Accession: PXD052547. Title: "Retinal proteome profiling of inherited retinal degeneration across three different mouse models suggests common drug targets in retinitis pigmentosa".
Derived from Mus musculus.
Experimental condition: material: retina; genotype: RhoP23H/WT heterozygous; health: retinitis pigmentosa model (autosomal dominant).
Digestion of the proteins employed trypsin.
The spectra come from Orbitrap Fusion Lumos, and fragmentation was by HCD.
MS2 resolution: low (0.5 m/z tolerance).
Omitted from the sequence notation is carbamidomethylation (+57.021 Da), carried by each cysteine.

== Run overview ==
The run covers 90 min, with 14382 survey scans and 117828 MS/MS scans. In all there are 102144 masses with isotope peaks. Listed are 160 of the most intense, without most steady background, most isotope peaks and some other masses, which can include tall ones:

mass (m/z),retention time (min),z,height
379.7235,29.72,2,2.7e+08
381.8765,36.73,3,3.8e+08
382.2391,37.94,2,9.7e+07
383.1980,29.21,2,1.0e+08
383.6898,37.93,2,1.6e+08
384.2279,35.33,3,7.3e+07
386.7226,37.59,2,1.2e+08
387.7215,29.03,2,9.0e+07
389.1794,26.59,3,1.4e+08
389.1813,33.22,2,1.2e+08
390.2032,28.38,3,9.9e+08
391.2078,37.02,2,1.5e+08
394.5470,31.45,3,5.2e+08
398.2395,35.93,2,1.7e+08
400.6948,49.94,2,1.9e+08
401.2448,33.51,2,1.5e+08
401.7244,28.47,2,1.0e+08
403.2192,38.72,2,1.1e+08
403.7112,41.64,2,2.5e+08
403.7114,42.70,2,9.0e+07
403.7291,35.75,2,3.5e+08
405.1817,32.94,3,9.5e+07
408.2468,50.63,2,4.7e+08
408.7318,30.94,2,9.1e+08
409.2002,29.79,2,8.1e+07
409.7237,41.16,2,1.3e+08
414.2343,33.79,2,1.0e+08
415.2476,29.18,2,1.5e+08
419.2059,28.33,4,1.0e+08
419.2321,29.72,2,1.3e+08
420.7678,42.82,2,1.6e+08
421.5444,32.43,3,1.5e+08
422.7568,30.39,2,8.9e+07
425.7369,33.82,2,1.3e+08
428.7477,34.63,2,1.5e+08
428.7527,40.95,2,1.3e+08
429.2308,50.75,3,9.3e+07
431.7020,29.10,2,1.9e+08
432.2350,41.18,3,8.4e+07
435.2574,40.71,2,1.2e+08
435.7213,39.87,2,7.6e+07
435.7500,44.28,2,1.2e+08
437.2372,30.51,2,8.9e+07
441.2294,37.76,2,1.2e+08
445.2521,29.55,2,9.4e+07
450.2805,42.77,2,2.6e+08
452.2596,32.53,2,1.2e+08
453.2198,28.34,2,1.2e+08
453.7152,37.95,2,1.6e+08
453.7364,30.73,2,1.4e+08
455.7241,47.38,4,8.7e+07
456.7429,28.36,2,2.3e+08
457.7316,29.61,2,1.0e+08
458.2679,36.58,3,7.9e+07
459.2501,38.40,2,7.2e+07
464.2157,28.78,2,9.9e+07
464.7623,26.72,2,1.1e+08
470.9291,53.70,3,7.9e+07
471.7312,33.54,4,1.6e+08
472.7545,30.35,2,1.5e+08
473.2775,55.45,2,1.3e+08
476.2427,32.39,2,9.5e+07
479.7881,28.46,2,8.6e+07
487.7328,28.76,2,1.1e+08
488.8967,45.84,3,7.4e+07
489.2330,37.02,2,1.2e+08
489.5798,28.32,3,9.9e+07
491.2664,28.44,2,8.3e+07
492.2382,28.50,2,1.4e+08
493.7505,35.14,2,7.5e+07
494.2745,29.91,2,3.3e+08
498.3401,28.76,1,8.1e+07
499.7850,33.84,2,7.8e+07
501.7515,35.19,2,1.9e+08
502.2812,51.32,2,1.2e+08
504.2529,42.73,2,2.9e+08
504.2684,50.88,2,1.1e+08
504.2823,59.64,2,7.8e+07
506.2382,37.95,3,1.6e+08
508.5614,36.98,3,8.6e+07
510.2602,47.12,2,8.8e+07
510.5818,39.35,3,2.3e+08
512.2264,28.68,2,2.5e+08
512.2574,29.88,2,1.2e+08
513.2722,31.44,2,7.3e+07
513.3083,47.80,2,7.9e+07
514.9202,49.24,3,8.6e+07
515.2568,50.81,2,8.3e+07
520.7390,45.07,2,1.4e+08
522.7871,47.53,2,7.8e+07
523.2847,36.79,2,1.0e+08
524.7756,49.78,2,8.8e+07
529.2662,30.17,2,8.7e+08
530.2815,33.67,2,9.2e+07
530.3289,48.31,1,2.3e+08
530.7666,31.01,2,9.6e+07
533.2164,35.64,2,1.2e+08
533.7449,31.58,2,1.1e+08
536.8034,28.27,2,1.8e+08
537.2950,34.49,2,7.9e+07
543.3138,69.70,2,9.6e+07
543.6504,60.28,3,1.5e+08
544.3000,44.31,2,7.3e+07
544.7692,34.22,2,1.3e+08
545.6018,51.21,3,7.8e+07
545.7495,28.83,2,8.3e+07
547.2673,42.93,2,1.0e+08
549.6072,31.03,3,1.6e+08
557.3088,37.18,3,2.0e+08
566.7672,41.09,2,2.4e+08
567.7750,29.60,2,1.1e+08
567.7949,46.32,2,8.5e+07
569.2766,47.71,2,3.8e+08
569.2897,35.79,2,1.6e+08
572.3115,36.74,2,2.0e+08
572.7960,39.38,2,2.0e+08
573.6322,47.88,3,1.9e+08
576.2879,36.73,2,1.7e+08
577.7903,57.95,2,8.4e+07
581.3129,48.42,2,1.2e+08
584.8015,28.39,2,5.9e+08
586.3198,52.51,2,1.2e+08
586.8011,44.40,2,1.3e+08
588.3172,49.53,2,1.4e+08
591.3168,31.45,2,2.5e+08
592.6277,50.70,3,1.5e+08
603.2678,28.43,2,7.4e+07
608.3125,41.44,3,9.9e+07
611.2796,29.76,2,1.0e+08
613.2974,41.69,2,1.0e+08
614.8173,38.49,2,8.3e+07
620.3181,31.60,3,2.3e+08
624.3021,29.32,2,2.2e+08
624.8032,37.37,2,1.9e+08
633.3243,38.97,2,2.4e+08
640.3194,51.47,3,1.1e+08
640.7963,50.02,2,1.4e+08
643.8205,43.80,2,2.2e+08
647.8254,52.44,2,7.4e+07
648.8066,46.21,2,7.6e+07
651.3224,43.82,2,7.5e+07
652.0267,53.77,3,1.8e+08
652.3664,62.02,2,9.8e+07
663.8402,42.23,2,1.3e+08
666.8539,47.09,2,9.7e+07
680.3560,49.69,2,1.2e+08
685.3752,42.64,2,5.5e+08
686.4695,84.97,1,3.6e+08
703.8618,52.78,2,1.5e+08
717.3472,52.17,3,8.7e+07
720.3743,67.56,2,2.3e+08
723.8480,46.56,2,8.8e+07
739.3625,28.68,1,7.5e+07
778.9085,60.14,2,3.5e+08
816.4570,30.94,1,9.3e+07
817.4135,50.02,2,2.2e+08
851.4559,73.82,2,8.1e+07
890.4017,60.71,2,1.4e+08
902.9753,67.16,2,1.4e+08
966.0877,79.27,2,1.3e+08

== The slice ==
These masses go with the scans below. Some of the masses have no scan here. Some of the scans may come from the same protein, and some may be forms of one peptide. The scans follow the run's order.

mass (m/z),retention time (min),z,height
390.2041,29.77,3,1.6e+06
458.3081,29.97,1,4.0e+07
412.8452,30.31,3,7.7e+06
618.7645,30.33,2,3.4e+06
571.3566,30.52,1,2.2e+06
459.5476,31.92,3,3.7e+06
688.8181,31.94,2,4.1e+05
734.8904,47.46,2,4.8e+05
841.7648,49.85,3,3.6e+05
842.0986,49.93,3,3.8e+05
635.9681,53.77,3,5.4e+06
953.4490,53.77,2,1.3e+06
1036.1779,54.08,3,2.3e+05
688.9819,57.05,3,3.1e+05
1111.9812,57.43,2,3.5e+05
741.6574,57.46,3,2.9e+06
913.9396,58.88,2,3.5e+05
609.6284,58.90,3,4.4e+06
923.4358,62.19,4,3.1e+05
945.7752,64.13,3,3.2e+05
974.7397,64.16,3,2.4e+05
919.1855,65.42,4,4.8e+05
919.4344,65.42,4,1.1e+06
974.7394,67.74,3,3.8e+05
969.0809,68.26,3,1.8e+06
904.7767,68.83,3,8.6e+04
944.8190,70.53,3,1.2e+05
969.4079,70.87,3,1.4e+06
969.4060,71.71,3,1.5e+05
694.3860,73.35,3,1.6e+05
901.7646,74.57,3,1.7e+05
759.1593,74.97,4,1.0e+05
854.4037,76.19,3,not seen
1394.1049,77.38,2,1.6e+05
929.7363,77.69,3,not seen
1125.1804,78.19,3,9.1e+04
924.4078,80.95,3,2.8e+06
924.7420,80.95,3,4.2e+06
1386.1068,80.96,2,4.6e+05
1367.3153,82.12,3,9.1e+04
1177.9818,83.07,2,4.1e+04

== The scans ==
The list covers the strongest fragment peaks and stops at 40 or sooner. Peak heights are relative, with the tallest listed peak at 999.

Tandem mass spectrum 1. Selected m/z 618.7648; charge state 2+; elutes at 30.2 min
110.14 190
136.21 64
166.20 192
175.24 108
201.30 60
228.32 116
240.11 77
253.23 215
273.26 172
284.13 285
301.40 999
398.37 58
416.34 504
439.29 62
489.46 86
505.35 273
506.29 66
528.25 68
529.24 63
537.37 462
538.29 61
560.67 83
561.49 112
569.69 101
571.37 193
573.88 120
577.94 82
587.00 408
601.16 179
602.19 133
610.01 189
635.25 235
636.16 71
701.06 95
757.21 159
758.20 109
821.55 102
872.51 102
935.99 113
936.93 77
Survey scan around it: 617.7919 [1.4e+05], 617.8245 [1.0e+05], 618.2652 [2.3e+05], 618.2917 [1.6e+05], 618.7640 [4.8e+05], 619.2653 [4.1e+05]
What it could be:
  YHDWGAM[Oxidation]NAR | 99%
What each peak is:
ion	m/z
H immonium	110.14
y1	175.24
y2-H2O	228.32
a2	273.26
b2	301.40
b3-H2O	398.37
b3	416.34
b7 2+	439.29
y4-H2O	489.46
y9-H2O 2+	528.25
y9 2+	537.37
precursor-H2O 2+	610.01
y6	635.25
y6 13C	636.16
y7	821.55

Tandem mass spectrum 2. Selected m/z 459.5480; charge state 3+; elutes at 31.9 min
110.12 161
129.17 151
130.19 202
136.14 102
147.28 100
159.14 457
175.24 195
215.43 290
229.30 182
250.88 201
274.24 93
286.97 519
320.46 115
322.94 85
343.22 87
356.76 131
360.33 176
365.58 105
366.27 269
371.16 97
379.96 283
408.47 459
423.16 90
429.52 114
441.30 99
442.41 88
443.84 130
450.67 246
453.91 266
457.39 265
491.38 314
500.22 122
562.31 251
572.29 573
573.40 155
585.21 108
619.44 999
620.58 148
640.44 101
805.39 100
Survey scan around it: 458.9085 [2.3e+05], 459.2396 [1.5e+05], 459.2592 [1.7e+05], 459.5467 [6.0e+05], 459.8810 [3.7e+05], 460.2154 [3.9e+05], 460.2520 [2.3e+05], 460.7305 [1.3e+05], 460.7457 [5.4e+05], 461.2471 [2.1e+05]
What it could be:
  RYHDWGAMNAR | 99%
What each peak is:
ion	m/z
H immonium	110.12
a1	129.17
Y immonium	136.14
W immonium	159.14
y1	175.24
b3 2+ or y2-NH3	229.30
b4 2+	286.97
y3	360.33
b5 2+	379.96
b6 2+	408.47
b7 2+	443.84
precursor-H2O 3+	453.91
b3	457.39
y4	491.38
y5	562.31
b4	572.29
b4 13C	573.40
y6	619.44
y6 13C	620.58
y7	805.39

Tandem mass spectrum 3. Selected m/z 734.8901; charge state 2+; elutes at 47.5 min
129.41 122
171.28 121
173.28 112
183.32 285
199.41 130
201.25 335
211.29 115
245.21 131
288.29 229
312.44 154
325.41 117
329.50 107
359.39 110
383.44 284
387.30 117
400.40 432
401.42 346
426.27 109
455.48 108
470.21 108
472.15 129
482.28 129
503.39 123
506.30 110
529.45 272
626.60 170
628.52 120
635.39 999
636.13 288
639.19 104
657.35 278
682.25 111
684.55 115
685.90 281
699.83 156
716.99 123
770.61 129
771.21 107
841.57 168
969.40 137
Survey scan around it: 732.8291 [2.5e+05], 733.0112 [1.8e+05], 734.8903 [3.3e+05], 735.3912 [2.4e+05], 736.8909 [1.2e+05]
What it could be:
  LSEAVGAALQEPQR | 99%
What each peak is:
ion	m/z
a2	173.28
b2-H2O	183.32
b2	201.25
b4-H2O or y3-NH3	383.44
y3	400.40
y4	529.45
b7	628.52
y5	657.35
y6	770.61
y7	841.57

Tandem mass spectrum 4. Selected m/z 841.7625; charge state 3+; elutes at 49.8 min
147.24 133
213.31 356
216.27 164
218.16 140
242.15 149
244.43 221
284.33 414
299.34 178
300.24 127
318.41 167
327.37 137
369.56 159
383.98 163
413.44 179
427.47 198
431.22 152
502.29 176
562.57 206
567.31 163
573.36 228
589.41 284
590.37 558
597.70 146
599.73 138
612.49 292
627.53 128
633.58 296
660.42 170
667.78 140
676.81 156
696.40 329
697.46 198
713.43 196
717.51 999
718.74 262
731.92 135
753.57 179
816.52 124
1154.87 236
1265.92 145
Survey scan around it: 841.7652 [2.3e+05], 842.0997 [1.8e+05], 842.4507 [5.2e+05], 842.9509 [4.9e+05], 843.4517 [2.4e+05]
What it could be:
  RPDVVESQPDAASQLNVGASGNLAK | 99%
What each peak is:
ion	m/z
y1	147.24
y2	218.16
b5 2+	284.33
y5	502.29
b10 2+	562.57
b5	567.31
y6	589.41
b12 2+	633.58
y7	660.42
b13-H2O 2+	667.78
b13 2+	676.81
b6	696.40
y8	717.51
b14-H2O 2+	731.92
y9	816.52

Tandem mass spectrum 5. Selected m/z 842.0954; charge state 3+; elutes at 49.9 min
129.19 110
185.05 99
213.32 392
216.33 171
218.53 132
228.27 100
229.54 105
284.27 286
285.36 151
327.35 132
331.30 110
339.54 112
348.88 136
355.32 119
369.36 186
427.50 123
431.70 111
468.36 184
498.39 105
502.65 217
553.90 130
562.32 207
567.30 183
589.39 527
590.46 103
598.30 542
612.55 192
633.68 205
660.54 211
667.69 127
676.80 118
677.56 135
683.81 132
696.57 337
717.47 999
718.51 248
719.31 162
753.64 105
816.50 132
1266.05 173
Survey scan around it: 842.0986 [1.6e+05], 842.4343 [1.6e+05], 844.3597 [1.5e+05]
What it could be:
  RPDVVESQPDAASQLNVGASGNLAK with an M+1 precursor | 35%
  RPDVVESQPDAASQLN[Deamidated]VGASGNLAK | 25%
  RPDVVESQPDAASQ[Deamidated]LNVGASGNLAK | 15%
  RPDVVESQ[Deamidated]PDAASQLNVGASGNLAK | 10%
What each peak is, taking the likeliest candidate:
ion	m/z
a1 or y1-H2O	129.19
y2	218.53
b5 2+	284.27
y3	331.30
b6 2+	348.88
b3	369.36
y4-H2O	427.50
b4	468.36
y5	502.65
b10 2+	562.32
b5	567.30
y6	589.39
y6 13C	590.46
b12 2+	633.68
y7	660.54
b13 2+	676.80
b6	696.57
y8	717.47
y8 13C	718.51
y9	816.50

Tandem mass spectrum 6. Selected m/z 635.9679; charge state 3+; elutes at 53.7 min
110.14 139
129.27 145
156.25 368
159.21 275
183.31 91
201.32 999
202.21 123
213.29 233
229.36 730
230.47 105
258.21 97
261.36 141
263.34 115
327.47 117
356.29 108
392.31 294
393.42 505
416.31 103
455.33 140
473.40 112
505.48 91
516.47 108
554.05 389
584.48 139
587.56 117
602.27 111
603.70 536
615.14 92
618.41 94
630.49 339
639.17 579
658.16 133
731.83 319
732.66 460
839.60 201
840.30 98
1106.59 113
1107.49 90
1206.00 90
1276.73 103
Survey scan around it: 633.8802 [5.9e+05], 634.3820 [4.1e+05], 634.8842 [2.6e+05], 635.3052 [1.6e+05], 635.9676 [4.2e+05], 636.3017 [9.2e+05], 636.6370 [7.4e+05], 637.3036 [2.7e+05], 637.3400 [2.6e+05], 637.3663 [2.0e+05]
What it could be:
  VEGGTWAVYERPNFSGH | 99%
What each peak is:
ion	m/z
H immonium	110.14
y1	156.25
W immonium	159.21
a2	201.32
y2	213.29
b2	229.36
a3	258.21
a5	416.31
b9-H2O 2+	473.40
y9 2+	554.05
y10 2+	603.70
y11 2+	639.17
y12 2+	731.83
y15 2+	839.60
y9	1106.59
y9 13C	1107.49
y11	1276.73

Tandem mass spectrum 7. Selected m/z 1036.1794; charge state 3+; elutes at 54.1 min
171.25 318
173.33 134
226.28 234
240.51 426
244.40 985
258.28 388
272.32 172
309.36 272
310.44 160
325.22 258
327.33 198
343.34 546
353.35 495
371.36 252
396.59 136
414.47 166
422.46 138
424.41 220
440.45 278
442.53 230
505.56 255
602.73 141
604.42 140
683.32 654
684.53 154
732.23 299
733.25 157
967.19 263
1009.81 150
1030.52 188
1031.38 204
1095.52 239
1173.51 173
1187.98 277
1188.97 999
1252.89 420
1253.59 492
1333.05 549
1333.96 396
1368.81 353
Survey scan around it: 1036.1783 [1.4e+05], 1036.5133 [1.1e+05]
What it could be:
  VASLACEGEQQPDTRPEDLPGATPQTLPK with an M+1 precursor | 25%
  VASLACEGEQQ[Deamidated]PDTRPEDLPGATPQTLPK | 5%
What each peak is, taking the likeliest candidate:
ion	m/z
b2	171.25
y2-H2O	226.28
y2	244.40
b3	258.28
b4-H2O	353.35
b4	371.36
a5	414.47
b5-H2O	424.41
y4-H2O	440.45
b5	442.53
y10 2+	505.56
y6	683.32
y18 2+	967.19
y10	1009.81
y19 2+	1031.38
y20 2+	1095.52
b11	1173.51
y22 2+	1187.98
y23 2+	1252.89
b12-NH3	1253.59
y24 2+	1333.05

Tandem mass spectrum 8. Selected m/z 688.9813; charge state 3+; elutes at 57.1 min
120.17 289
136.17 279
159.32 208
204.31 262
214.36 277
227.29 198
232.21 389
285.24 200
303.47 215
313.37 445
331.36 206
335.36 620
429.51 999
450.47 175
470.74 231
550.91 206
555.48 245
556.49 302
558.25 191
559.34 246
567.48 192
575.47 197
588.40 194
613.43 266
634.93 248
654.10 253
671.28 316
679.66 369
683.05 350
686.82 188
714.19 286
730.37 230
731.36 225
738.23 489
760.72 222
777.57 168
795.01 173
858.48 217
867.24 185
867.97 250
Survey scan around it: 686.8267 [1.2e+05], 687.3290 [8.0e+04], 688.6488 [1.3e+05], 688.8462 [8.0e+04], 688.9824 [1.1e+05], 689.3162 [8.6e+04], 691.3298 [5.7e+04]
What it could be:
  SGSVFLTSHQYPFYDCR with an M+1 precursor | 85%
What each peak is:
ion	m/z
F immonium	120.17
Y immonium	136.17
a3	204.31
b3	232.21
b4-H2O	313.37
b4	331.36
y2	335.36
y9 3+ or y6 2+	429.51
y4	613.43
precursor-H2O 3+	683.05
y10 2+	686.82

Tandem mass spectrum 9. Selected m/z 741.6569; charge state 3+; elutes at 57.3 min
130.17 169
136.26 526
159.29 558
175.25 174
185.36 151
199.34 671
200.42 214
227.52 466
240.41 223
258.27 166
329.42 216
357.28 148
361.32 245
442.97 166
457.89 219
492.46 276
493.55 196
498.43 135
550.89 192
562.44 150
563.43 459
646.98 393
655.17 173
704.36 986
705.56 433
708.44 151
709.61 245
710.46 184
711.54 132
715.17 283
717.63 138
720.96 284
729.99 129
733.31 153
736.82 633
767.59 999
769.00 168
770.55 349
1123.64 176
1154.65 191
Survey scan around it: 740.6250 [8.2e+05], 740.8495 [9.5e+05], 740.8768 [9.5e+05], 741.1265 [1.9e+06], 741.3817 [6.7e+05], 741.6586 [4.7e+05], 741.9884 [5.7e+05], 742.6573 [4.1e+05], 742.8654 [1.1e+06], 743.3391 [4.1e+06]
What it could be:
  RGDYPDYQQWM[Oxidation]GFSDSVR | 99%
What each peak is:
ion	m/z
Y immonium	136.26
W immonium	159.29
y1	175.25
b3	329.42
y3	361.32
y8 2+	457.89
b4	492.46
b8 2+	498.43
y9 2+	550.89
b9 2+	562.44
y5	563.43
b6	704.36
y7	767.59
b9	1123.64

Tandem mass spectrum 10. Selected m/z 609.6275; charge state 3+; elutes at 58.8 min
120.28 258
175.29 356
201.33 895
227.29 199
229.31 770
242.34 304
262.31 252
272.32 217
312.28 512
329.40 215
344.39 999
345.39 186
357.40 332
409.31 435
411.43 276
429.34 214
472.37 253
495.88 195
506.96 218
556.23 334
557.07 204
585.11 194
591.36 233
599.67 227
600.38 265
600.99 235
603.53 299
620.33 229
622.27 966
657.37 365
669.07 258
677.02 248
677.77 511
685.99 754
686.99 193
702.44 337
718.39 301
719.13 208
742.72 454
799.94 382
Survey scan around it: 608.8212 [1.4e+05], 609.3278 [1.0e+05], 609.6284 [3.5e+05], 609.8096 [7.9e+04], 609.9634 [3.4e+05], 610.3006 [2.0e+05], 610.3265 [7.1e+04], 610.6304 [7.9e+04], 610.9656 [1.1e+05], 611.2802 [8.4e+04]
What it could be:
  IDDLQMVLNQTEDHR | 99%
What each peak is:
ion	m/z
y1	175.29
a2	201.33
b2	229.31
y2	312.28
y5 2+	329.40
b3	344.39
a4	429.34
y8 2+	506.96
y4	556.23
y10 2+	622.27
y5	657.37
y11-H2O 2+	677.02
y11 2+	685.99
y12 2+	742.72
y13 2+	799.94

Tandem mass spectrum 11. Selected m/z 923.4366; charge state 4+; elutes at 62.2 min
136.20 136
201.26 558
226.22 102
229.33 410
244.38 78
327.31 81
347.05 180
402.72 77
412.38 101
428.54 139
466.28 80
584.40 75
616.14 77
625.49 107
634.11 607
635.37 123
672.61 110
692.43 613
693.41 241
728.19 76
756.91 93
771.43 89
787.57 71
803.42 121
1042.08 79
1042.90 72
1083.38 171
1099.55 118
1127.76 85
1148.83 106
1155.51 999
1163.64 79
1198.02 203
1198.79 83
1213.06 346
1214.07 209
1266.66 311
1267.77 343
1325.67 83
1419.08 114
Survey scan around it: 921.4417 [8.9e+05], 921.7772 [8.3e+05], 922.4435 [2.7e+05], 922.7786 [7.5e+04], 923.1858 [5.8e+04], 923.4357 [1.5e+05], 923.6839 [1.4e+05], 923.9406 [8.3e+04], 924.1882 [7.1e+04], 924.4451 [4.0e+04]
What it could be:
  VEGGTWAVYERPNFSGHM[Oxidation]YILPQGEYPEYQR with an M+1 precursor | 30%
What each peak is:
ion	m/z
Y immonium	136.20
a2	201.26
b2	229.33
y5 2+	347.05
y6 2+	428.54
y3	466.28
y10 2+	634.11
y5	692.43
y5 13C	693.41
b20 3+	771.43
b19 2+	1099.55
y29-H2O 3+	1148.83
y30 3+	1198.02
b21 2+	1213.06
y10	1266.66

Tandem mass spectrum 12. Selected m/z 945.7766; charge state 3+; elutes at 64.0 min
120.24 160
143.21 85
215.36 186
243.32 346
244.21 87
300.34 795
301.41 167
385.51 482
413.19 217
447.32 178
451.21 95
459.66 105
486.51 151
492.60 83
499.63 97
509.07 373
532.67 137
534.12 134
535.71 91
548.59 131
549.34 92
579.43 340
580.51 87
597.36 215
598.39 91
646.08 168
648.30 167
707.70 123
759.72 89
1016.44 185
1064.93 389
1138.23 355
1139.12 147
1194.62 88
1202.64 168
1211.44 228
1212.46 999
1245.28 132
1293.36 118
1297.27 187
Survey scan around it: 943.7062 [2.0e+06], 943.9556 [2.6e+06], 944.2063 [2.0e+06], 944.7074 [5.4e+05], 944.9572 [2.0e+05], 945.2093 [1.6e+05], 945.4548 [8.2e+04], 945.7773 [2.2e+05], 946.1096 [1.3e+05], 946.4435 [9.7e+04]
What it could be:
  LEGIFFSCSTEFNTGKPPQDSPYGR with an M+1 precursor | 85%
What each peak is:
ion	m/z
F immonium	120.24
a2 or y2-NH3	215.36
b2	243.32
b3	300.34
b4	413.19
y4	492.60
y9 2+	509.07
y5	579.43
y5 13C	580.51
b6	707.70
y9	1016.44
y19 2+	1064.93
y20 2+	1138.23
y21-H2O 2+	1202.64
b23-H2O 2+	1293.36

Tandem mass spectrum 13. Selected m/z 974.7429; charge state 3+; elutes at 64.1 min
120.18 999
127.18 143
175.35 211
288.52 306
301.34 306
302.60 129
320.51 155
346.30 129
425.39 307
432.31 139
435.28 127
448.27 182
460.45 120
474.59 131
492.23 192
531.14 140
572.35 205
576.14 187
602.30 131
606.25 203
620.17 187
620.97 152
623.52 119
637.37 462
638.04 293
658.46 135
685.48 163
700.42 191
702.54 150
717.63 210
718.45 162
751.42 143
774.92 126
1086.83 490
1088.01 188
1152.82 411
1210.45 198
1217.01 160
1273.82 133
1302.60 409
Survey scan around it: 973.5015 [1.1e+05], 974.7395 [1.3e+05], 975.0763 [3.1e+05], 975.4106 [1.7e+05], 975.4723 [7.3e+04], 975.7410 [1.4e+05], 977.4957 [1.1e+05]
What it could be:
  GDFN[Deamidated]GQMYETTEDCPSIM[Oxidation]EQFHLR | 90%
What each peak is:
ion	m/z
F immonium	120.18
y1	175.35
y2	288.52
y3	425.39
b4	435.28
b5	492.23
y4	572.35
b6-H2O	602.30
b6	620.17
b11 2+	623.52
y10 2+	637.37
y5	700.42
y11 2+	717.63
b7	751.42
y12 2+	774.92
y17 2+	1086.83
y10	1273.82

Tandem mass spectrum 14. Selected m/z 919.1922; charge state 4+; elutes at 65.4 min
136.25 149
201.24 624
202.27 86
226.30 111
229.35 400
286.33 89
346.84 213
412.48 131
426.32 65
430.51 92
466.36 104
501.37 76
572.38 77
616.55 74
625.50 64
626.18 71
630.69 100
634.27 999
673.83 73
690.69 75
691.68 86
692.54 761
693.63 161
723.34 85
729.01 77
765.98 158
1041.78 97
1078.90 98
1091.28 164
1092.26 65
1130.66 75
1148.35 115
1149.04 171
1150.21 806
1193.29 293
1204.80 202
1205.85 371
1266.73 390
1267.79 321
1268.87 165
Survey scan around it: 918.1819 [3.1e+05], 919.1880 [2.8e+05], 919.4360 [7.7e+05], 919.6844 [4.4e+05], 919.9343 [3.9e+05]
What it could be:
  VEGGTWAVYERPNFSGHMYILPQGEYPEYQR | 90%
What each peak is:
ion	m/z
Y immonium	136.25
a2	201.24
b2	229.35
b3	286.33
y5 2+	346.84
b5-H2O	426.32
y3	466.36
y10 2+	634.27
y11 2+	690.69
y5	692.54
y5 13C	693.63
b20 3+	765.98
y8	1041.78
y28 3+	1130.66
b20 2+	1148.35
b21 2+ or y20-H2O 2+	1204.80
y10	1266.73
y10 13C	1267.79

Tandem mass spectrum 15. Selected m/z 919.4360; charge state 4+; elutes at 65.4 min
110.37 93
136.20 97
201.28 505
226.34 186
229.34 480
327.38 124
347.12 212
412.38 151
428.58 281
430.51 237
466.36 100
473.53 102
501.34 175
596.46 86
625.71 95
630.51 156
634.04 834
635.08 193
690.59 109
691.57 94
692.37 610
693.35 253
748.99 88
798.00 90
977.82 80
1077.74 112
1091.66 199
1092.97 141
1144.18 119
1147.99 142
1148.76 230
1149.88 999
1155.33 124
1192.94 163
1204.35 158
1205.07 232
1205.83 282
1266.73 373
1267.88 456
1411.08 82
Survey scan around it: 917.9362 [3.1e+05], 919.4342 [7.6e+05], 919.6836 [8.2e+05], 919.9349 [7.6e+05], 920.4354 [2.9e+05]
What it could be:
  VEGGTWAVYERPNFSGHMYILPQGEYPEYQR with an M+1 precursor | 35%
What each peak is:
ion	m/z
H immonium	110.37
Y immonium	136.20
a2	201.28
b2	229.34
y5 2+	347.12
y6 2+	428.58
y3	466.36
b6	630.51
y10 2+	634.04
y5	692.37
y5 13C	693.35
y26 3+	1077.74
b19 2+	1091.66
y10	1266.73

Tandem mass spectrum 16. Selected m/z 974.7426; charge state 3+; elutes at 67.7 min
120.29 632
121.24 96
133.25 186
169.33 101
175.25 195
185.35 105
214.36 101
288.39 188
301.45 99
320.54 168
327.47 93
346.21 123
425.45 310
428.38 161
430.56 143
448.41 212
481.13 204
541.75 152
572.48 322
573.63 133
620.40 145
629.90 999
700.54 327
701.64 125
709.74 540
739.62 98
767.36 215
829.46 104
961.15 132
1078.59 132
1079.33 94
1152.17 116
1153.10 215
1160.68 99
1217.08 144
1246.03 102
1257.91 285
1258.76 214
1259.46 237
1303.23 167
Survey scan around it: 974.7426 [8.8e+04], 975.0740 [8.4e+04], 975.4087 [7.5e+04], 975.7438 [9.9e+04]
What it could be:
  GDFN[Deamidated]GQM[Oxidation]YETTEDCPSIMEQFHLR | 35%
  GDFNGQM[Oxidation]YETTEDCPSIMEQ[Deamidated]FHLR | 15%
  GDFNGQ[Deamidated]M[Oxidation]YETTEDCPSIMEQFHLR | 5%
The fragments leave the site open.
What each peak is, taking the likeliest candidate:
ion	m/z
F immonium	120.29
y1	175.25
y2	288.39
y3	425.45
y7 2+	481.13
y4	572.48
y4 13C	573.63
b6	620.40
y5	700.54
y5 13C	701.64
y11 2+	709.74
b7	767.36
y6	829.46
y17 2+	1078.59
y18 2+	1152.17
y9	1160.68
y10	1257.91
y10 13C	1258.76

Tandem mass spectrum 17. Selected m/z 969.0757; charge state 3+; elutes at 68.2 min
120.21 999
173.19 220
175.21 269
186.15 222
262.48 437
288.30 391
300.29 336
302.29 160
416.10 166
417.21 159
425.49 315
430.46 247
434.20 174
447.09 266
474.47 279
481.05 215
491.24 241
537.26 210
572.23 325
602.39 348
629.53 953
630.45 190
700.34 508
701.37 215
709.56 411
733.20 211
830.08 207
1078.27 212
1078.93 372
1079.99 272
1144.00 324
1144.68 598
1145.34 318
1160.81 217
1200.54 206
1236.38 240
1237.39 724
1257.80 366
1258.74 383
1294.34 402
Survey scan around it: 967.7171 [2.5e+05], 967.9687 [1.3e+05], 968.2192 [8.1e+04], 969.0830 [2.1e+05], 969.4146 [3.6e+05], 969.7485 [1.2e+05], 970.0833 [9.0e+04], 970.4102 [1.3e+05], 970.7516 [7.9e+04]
Against scan 13, this peptide measures about 17.00 Da lighter. Shared peaks include that scan's y1, y2, y3, y4 and y5. Moved by the same mass, divided by the ion's charge: scan 13's y11 2+ to 709.56.
What it could be:
  GDFNGQMYETTEDCPSIMEQFHLR | 99%
What each peak is:
ion	m/z
F immonium	120.21
b2	173.19
y1	175.21
y2	288.30
b3-H2O	302.29
b4-H2O	416.10
y3	425.49
b4	434.20
y7 2+	481.05
b5	491.24
y8 2+	537.26
y4	572.23
b6-NH3	602.39
y10 2+	629.53
y5	700.34
y5 13C	701.37
y11 2+	709.56
b7-NH3	733.20
y17 2+	1078.93
y18 2+	1144.00
y9	1160.81
y20 2+	1236.38
y10	1257.80

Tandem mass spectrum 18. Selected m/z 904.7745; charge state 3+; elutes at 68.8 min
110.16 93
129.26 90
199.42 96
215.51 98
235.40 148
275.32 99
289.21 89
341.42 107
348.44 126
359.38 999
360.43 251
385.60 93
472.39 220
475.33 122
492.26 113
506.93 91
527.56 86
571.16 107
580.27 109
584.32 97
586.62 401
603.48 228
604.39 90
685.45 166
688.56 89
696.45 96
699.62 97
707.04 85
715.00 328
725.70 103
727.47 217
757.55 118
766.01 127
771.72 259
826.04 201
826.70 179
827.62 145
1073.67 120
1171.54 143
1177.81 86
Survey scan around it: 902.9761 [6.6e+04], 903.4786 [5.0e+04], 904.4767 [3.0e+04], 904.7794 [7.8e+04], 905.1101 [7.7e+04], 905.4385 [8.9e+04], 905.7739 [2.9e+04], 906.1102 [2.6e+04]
What it could be:
  ELSIHFVPGCCQLVEEEVNIPSR | 99%
What each peak is:
ion	m/z
H immonium	110.16
y3	359.38
y3 13C	360.43
y4	472.39
b10 2+	571.16
b5	580.27
y5 or y10 2+	586.62
y6	685.45
y12 2+	707.04
b12 2+	715.00
b6	727.47
y19 3+	757.55
b13 2+	771.72
b7	826.70
y10	1171.54
b20 2+	1177.81

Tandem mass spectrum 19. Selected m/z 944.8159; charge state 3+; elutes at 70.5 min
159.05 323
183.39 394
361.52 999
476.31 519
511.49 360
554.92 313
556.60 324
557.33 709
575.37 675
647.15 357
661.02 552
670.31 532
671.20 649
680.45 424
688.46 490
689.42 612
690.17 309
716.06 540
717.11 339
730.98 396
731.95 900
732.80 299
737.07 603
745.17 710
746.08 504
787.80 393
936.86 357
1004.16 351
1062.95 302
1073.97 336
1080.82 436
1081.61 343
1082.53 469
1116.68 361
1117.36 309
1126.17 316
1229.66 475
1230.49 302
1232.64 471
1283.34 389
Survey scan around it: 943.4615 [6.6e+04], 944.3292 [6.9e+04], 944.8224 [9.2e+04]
What it could be:
  LPGTWDPATHQGGN[Deamidated]GILLEGELVDVSR | 25%
  LPGTWDPATHQGGNGILLEGELVDVSR with an M+1 precursor | 10%
What each peak is, taking the likeliest candidate:
ion	m/z
W immonium	159.05
y4	476.31
y5	575.37
b6	670.31
y6	688.46
y20 3+	689.42
y21 2+	1082.53
y10	1116.68
y11	1229.66
y11 13C	1230.49
y23 2+	1232.64
y24 2+	1283.34

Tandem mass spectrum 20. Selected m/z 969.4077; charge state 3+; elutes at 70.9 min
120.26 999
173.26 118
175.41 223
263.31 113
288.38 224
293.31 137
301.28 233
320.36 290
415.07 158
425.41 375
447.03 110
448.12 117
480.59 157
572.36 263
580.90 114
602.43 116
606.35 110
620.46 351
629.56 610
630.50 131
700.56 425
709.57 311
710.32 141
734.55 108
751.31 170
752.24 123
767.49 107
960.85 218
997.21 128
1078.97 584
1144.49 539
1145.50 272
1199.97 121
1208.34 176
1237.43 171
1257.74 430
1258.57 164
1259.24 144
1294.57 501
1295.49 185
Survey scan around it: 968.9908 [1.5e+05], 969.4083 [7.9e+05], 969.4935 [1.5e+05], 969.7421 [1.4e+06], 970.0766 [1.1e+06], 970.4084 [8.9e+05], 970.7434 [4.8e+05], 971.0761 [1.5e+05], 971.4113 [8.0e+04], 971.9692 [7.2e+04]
Compared with scan 17, this peptide measures about 1.00 Da heavier. Recurring here: scan 17's y2, y3, y4, y5, y10, y10 2+, y11 2+ and y17 2+.
What it could be:
  GDFN[Deamidated]GQMYETTEDCPSIMEQFHLR | 65%
  GDFNGQ[Deamidated]MYETTEDCPSIMEQFHLR | 25%
The fragments leave the site open.
What each peak is, taking the likeliest candidate:
ion	m/z
F immonium	120.26
b2	173.26
y1	175.41
y2	288.38
b3	320.36
y3	425.41
y4	572.36
y9 2+	580.90
b6-H2O	602.43
b6	620.46
y10 2+	629.56
y5	700.56
y11 2+	709.57
b7-NH3	734.55
b7	751.31
y7	960.85
y16 2+	997.21
y17 2+	1078.97
b10 or y18 2+	1144.49
y19 2+	1208.34
y10	1257.74
y10 13C	1258.57

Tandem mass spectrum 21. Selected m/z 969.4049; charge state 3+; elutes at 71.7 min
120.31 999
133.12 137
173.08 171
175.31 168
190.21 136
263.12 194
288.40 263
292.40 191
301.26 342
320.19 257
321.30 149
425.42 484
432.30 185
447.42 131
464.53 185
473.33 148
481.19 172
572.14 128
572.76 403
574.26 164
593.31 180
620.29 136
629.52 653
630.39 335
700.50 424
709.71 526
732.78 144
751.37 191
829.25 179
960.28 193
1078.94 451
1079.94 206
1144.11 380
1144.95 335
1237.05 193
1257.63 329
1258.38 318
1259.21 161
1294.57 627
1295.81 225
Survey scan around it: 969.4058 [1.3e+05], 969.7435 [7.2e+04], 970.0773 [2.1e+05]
What it could be:
  GDFN[Deamidated]GQMYETTEDCPSIMEQFHLR | 40%
  GDFNGQ[Deamidated]MYETTEDCPSIMEQFHLR | 35%
The fragments leave the site open.
What each peak is, taking the likeliest candidate:
ion	m/z
F immonium	120.31
b2	173.08
y1	175.31
y2	288.40
a3	292.40
b3	320.19
y3	425.42
y7 2+	481.19
y4 or b10 2+	572.76
b6	620.29
y10 2+	629.52
y5	700.50
y11 2+	709.71
b7	751.37
y17 2+	1078.94
y18 2+	1144.11
y10	1257.63

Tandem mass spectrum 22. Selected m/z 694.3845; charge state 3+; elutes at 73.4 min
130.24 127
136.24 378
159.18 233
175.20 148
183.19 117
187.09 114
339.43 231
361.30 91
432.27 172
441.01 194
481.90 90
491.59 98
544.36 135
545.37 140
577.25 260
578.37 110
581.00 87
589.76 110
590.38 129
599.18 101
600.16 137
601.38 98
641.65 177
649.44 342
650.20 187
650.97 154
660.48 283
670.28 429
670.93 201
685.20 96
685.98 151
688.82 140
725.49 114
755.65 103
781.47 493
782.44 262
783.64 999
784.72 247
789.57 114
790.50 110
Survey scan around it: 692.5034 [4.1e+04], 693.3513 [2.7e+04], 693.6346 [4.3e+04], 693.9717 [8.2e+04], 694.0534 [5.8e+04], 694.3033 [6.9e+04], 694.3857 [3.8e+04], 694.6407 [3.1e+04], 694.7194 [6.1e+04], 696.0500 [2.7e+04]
What it could be:
  RLETVALPLQGLEDLAADR with an M+1 precursor | 85%
What each peak is:
ion	m/z
y1	175.20
y3	361.30
y4	432.27
b8 2+	441.01
y10 2+	544.36
y5	545.37
b11-H2O 2+	581.00
b11 2+	589.76
y12 2+	649.44
y6	660.48
b6	670.28
b7	783.64
b7 13C	784.72
y7	789.57

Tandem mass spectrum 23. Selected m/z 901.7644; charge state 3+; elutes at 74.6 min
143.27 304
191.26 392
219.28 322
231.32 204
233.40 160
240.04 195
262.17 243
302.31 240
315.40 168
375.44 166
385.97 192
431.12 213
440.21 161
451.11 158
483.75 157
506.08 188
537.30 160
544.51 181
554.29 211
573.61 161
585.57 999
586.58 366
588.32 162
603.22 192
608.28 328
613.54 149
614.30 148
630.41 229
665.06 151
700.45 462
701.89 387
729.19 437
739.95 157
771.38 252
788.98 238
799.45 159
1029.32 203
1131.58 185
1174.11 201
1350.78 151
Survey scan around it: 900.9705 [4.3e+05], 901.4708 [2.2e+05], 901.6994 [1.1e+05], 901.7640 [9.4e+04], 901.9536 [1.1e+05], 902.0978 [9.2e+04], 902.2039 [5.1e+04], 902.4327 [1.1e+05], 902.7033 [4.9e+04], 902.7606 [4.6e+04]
What it could be: no peptide assigned

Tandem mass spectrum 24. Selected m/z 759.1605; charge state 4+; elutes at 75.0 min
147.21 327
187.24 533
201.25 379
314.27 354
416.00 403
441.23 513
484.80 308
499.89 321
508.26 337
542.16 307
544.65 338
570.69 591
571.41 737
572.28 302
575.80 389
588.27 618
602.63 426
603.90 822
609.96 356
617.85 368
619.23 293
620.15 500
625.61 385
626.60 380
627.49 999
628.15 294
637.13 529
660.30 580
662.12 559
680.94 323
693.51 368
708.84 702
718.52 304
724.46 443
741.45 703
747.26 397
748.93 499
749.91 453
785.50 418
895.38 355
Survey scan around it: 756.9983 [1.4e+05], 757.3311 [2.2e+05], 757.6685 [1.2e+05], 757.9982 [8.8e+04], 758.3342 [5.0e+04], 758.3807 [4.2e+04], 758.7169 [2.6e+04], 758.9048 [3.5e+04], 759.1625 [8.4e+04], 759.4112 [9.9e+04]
What it could be:
  SIIQEFPEITILTTEVHPVAPTHFGQK with an M+1 precursor | 80%
What each peak is:
ion	m/z
y1	147.21
b2	201.25
b3 or y3-H2O	314.27
b5	571.41
b5 13C	572.28
y16 3+	588.27
b6	718.52

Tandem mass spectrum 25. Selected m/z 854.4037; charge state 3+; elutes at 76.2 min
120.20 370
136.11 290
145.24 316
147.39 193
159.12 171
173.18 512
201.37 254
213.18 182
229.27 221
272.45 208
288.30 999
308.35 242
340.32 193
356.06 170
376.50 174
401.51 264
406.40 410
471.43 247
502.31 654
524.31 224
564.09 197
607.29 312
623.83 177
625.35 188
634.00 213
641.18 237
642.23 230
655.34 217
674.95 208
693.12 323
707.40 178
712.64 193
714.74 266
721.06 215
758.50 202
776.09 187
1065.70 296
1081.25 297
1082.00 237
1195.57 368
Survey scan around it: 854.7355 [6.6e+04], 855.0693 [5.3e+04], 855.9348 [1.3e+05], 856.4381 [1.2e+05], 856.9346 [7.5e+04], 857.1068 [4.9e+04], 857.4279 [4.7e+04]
What it could be:
  TADLYEFCFSDFPITEHELVK | 99%
What each peak is:
ion	m/z
F immonium	120.20
Y immonium	136.11
a2	145.24
y1	147.39
b2	173.18
b4 2+	201.37
y2-NH3	229.27
b3	288.30
b4	401.51
y4-NH3	471.43
y10 2+	607.29
y15 3+	623.83
y5	625.35
b6	693.12
y9	1065.70
y17 2+	1081.25

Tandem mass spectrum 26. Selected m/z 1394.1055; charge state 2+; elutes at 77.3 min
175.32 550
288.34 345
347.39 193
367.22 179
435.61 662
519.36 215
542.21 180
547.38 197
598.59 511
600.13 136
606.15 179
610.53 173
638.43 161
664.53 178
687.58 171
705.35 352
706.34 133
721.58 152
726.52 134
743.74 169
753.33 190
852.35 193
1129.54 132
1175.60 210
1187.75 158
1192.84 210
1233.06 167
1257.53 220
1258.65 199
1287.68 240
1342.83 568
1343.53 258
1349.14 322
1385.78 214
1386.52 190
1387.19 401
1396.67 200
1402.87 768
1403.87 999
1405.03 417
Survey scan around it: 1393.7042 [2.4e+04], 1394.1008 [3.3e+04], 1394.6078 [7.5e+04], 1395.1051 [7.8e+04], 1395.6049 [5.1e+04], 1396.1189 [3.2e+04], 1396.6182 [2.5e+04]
What it could be:
  VDSGCWM[Oxidation]LYEQPNFTGCQYFLR | 90%
What each peak is:
ion	m/z
y1	175.32
y2	288.34
y3	435.61
b5	519.36
y4	598.59
b6-H2O	687.58
b6	705.35
b6 13C	706.34
y5	726.52
b7	852.35
b10	1257.53
b10 13C	1258.65
y11	1402.87

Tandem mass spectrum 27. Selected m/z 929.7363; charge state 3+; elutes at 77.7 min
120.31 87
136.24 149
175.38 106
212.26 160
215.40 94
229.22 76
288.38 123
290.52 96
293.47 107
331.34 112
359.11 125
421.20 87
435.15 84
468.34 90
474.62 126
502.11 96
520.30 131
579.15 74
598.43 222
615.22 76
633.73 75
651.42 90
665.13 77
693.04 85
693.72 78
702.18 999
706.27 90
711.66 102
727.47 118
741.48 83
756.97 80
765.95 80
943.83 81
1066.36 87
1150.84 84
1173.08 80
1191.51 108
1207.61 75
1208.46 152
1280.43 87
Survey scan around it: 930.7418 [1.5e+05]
The same neutral mass as scan 26, in a different charge state and at about the same time. Recurring here: scan 26's y1, y2 and y4.
What it could be:
  VDSGCWM[Oxidation]LYEQPNFTGCQYFLR | 90%
What each peak is:
ion	m/z
F immonium	120.31
Y immonium	136.24
y1	175.38
b2	215.40
y2	288.38
a4	331.34
b4	359.11
y4	598.43
y11 2+	702.18
y12-H2O 2+	756.97
y12 2+	765.95
y9	1191.51

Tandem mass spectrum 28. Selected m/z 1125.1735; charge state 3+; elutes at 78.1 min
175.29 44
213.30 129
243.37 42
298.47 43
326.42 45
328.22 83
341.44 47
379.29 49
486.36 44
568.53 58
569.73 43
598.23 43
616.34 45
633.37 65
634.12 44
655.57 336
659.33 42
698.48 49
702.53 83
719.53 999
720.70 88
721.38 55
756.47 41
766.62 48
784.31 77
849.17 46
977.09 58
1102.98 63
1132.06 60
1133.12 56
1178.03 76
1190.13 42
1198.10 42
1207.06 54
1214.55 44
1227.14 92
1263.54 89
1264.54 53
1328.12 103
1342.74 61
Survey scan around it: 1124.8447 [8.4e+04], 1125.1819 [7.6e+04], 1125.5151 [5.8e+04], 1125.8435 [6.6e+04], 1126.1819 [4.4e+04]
What it could be:
  KTQQ[Deamidated]FFDEMADPDLLEESSSLLEPNEM[Oxidation]GR | 25%
  KTQ[Deamidated]QFFDEMADPDLLEESSSLLEPNEM[Oxidation]GR | 20%
  KTQQFFDEMADPDLLEESSSLLEPNEM[Oxidation]GR with an M+1 precursor | 5%
What each peak is, taking the likeliest candidate:
ion	m/z
y1	175.29
b2-NH3	213.30
b3-NH3	341.44
y3	379.29
b5-H2O	616.34
y6-NH3	702.53
y6	719.53
y6 13C	720.70
b21-H2O 2+	1198.10
b21 2+	1207.06
b22 2+	1263.54
b23 2+	1328.12
b11	1342.74

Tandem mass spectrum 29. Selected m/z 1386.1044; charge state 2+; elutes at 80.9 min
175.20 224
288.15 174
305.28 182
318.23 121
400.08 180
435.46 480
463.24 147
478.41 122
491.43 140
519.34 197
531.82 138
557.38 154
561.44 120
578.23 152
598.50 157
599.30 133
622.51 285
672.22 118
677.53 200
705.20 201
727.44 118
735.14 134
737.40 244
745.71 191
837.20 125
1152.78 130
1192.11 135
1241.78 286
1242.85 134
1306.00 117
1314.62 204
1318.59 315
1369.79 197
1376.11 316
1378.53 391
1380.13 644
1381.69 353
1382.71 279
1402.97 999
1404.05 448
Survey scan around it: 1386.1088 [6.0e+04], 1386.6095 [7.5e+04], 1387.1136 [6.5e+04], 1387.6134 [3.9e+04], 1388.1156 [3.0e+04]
Against scan 27, this peptide measures about 15.99 Da lighter. The peaks in common include scan 27's y1, y2 and y4.
What it could be:
  VDSGCWMLYEQPNFTGCQYFLR | 90%
What each peak is:
ion	m/z
y1	175.20
y2	288.15
y3	435.46
a5	491.43
b5	519.34
y4	598.50
a6	677.53
b6	705.20
b10	1241.78
b10 13C	1242.85
b11	1369.79
y11	1402.97
y11 13C	1404.05

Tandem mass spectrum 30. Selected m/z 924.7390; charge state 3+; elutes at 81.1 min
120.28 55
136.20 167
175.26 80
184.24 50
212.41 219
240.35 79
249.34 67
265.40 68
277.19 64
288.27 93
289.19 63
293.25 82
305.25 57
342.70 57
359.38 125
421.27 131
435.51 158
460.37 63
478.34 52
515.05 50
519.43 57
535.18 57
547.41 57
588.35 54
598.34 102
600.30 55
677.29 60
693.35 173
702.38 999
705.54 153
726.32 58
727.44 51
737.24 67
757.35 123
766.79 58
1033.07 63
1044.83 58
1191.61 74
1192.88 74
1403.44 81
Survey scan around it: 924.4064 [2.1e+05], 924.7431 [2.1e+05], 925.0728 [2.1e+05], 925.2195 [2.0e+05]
Relative to scan 29, the neutral mass is about 1.00 Da heavier. Shared peaks include scan 29's b5, b6, y1, y2, y3, y4 and y11.
What it could be:
  VDSGCWMLYEQPN[Deamidated]FTGCQYFLR | 90%
What each peak is:
ion	m/z
F immonium	120.28
Y immonium	136.20
y1	175.26
y2	288.27
b4	359.38
y3	435.51
b5	519.43
y4	598.34
y11-H2O 2+	693.35
y11 2+	702.38
b6	705.54
y5	726.32
y12-H2O 2+	757.35
y12 2+	766.79
y8	1044.83
y9	1191.61
y11	1403.44

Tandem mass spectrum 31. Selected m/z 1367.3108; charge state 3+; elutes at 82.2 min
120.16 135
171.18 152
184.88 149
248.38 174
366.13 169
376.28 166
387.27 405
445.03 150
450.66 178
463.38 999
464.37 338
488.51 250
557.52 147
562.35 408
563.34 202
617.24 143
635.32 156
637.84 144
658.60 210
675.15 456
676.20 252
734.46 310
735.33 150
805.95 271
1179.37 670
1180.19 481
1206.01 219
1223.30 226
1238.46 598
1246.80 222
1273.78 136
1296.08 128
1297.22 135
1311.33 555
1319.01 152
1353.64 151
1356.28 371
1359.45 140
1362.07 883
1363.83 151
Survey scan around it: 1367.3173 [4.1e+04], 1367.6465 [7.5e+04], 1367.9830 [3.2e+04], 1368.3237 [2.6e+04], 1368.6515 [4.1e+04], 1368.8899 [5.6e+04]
What it could be:
  QPLQFHVFDAEDGATSPSSDTFLGSTECTLGQIVSQTK with an M+1 precursor | 25%
  QPLQ[Deamidated]FHVFDAEDGATSPSSDTFLGSTECTLGQIVSQTK | 20%
What each peak is, taking the likeliest candidate:
ion	m/z
F immonium	120.16
y2	248.38
y3	376.28
y4	463.38
y4 13C	464.37
y5	562.35
y5 13C	563.34
y6	675.15
y6 13C	676.20
b6-NH3	734.46
b6-NH3 13C	735.33
y12	1363.83

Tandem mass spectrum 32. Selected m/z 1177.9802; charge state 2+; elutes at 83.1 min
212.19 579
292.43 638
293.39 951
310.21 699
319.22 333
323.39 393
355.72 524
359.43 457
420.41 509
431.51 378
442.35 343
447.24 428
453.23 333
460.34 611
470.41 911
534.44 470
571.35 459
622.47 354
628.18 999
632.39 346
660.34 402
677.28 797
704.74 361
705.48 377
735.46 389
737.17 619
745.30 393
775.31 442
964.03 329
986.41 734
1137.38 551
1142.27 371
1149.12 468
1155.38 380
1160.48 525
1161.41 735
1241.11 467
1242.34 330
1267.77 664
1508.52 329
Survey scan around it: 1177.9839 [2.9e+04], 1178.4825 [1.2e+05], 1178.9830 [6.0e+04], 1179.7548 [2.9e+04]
What it could be:
  VDSGCWMLYEQPNFTGCQY | 90%
What each peak is:
ion	m/z
y2	310.21
y3	470.41
y5	628.18
b6	705.48
y6	775.31
y8	986.41

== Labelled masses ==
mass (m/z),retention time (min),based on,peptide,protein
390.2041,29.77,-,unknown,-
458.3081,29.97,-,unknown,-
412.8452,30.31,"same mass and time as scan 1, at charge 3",YHDWGAM[Oxidation]NAR,Crygd (or a close relative)
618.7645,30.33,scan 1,YHDWGAM[Oxidation]NAR,Crygd (or a close relative)
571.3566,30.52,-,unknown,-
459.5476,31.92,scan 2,RYHDWGAMNAR,Crygd (or a close relative)
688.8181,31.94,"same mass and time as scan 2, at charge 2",RYHDWGAMNAR,Crygd (or a close relative)
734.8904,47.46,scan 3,LSEAVGAALQEPQR,Slc18a3
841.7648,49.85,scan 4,RPDVVESQPDAASQLNVGASGNLAK,Mat2b
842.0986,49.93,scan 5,RPDVVESQPDAASQLNVGASGNLAK with an M+1 precursor (modification uncertain),Mat2b
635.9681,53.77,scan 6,VEGGTWAVYERPNFSGH,Crygs
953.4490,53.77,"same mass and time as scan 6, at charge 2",VEGGTWAVYERPNFSGH,Crygs
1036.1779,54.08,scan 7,VASLACEGEQQPDTRPEDLPGATPQTLPK with an M+1 precursor (only a guess),"Pclo, if the peptide is right"
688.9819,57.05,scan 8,SGSVFLTSHQYPFYDCR with an M+1 precursor,Plxnb2
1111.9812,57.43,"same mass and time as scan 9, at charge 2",RGDYPDYQQWM[Oxidation]GFSDSVR,Crygd (or a close relative)
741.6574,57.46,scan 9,RGDYPDYQQWM[Oxidation]GFSDSVR,Crygd (or a close relative)
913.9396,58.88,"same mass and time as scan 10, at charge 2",IDDLQMVLNQTEDHR,Atp6v0a1
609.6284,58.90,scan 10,IDDLQMVLNQTEDHR,Atp6v0a1
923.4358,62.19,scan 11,VEGGTWAVYERPNFSGHM[Oxidation]YILPQGEYPEYQR with an M+1 precursor (only a guess),"Crygs, if the peptide is right"
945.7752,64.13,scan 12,LEGIFFSCSTEFNTGKPPQDSPYGR with an M+1 precursor,Phyhipl
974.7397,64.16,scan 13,GDFN[Deamidated]GQMYETTEDCPSIM[Oxidation]EQFHLR,Crygs
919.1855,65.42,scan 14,VEGGTWAVYERPNFSGHMYILPQGEYPEYQR,Crygs
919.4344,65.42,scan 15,VEGGTWAVYERPNFSGHMYILPQGEYPEYQR with an M+1 precursor (only a guess),"Crygs, if the peptide is right"
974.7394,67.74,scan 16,GDFN[Deamidated]GQM[Oxidation]YETTEDCPSIMEQFHLR (only a guess),"Crygs, if the peptide is right"
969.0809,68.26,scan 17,GDFNGQMYETTEDCPSIMEQFHLR,Crygs
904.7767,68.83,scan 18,ELSIHFVPGCCQLVEEEVNIPSR,Mat2b
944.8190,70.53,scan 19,LPGTWDPATHQGGN[Deamidated]GILLEGELVDVSR (only a guess),"Arpin, if the peptide is right"
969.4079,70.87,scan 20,GDFN[Deamidated]GQMYETTEDCPSIMEQFHLR (site uncertain),Crygs
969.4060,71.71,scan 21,GDFN[Deamidated]GQMYETTEDCPSIMEQFHLR (only a guess),"Crygs, if the peptide is right"
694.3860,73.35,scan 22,RLETVALPLQGLEDLAADR with an M+1 precursor,Macf1
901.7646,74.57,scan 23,unknown,-
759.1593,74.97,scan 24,SIIQEFPEITILTTEVHPVAPTHFGQK with an M+1 precursor (uncertain),"Uprt, if the peptide is right"
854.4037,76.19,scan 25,TADLYEFCFSDFPITEHELVK,Pde6c
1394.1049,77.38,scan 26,VDSGCWM[Oxidation]LYEQPNFTGCQYFLR,Crygd
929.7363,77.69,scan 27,VDSGCWM[Oxidation]LYEQPNFTGCQYFLR,Crygd
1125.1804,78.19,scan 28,KTQQ[Deamidated]FFDEMADPDLLEESSSLLEPNEM[Oxidation]GR (only a guess),"a variant or close relative of Atp6v0a1, if the peptide is right"
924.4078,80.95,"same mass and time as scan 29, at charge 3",VDSGCWMLYEQPNFTGCQYFLR,Crygd
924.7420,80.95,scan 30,VDSGCWMLYEQPN[Deamidated]FTGCQYFLR,Crygd
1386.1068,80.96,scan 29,VDSGCWMLYEQPNFTGCQYFLR,Crygd
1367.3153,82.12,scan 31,QPLQFHVFDAEDGATSPSSDTFLGSTECTLGQIVSQTK with an M+1 precursor (only a guess),"Cpne6, if the peptide is right"
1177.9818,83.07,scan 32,VDSGCWMLYEQPNFTGCQY,Crygd

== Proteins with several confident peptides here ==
- Scans 1, 2, 9, 26, 27, 29, 30 and 32: 5 peptides of Gamma-crystallin D (Crygd, P04342). These scans cover residues 38-77 and 153-163 of its 174 residues. 3 of the peptides could also come from a close relative.
- Scans 4, 5 and 18: 2 peptides of Methionine adenosyltransferase 2 subunit beta (Mat2b, Q99LB6). These scans cover residues 7-29 and 98-122 of its 334 residues.
- Scans 6, 13, 14, 17 and 20: 3 peptides of Gamma-crystallin S (Crygs, O35486). These scans cover residues 42-72 and 102-125 of its 178 residues. Scans 11, 15, 16 and 21 may belong here too.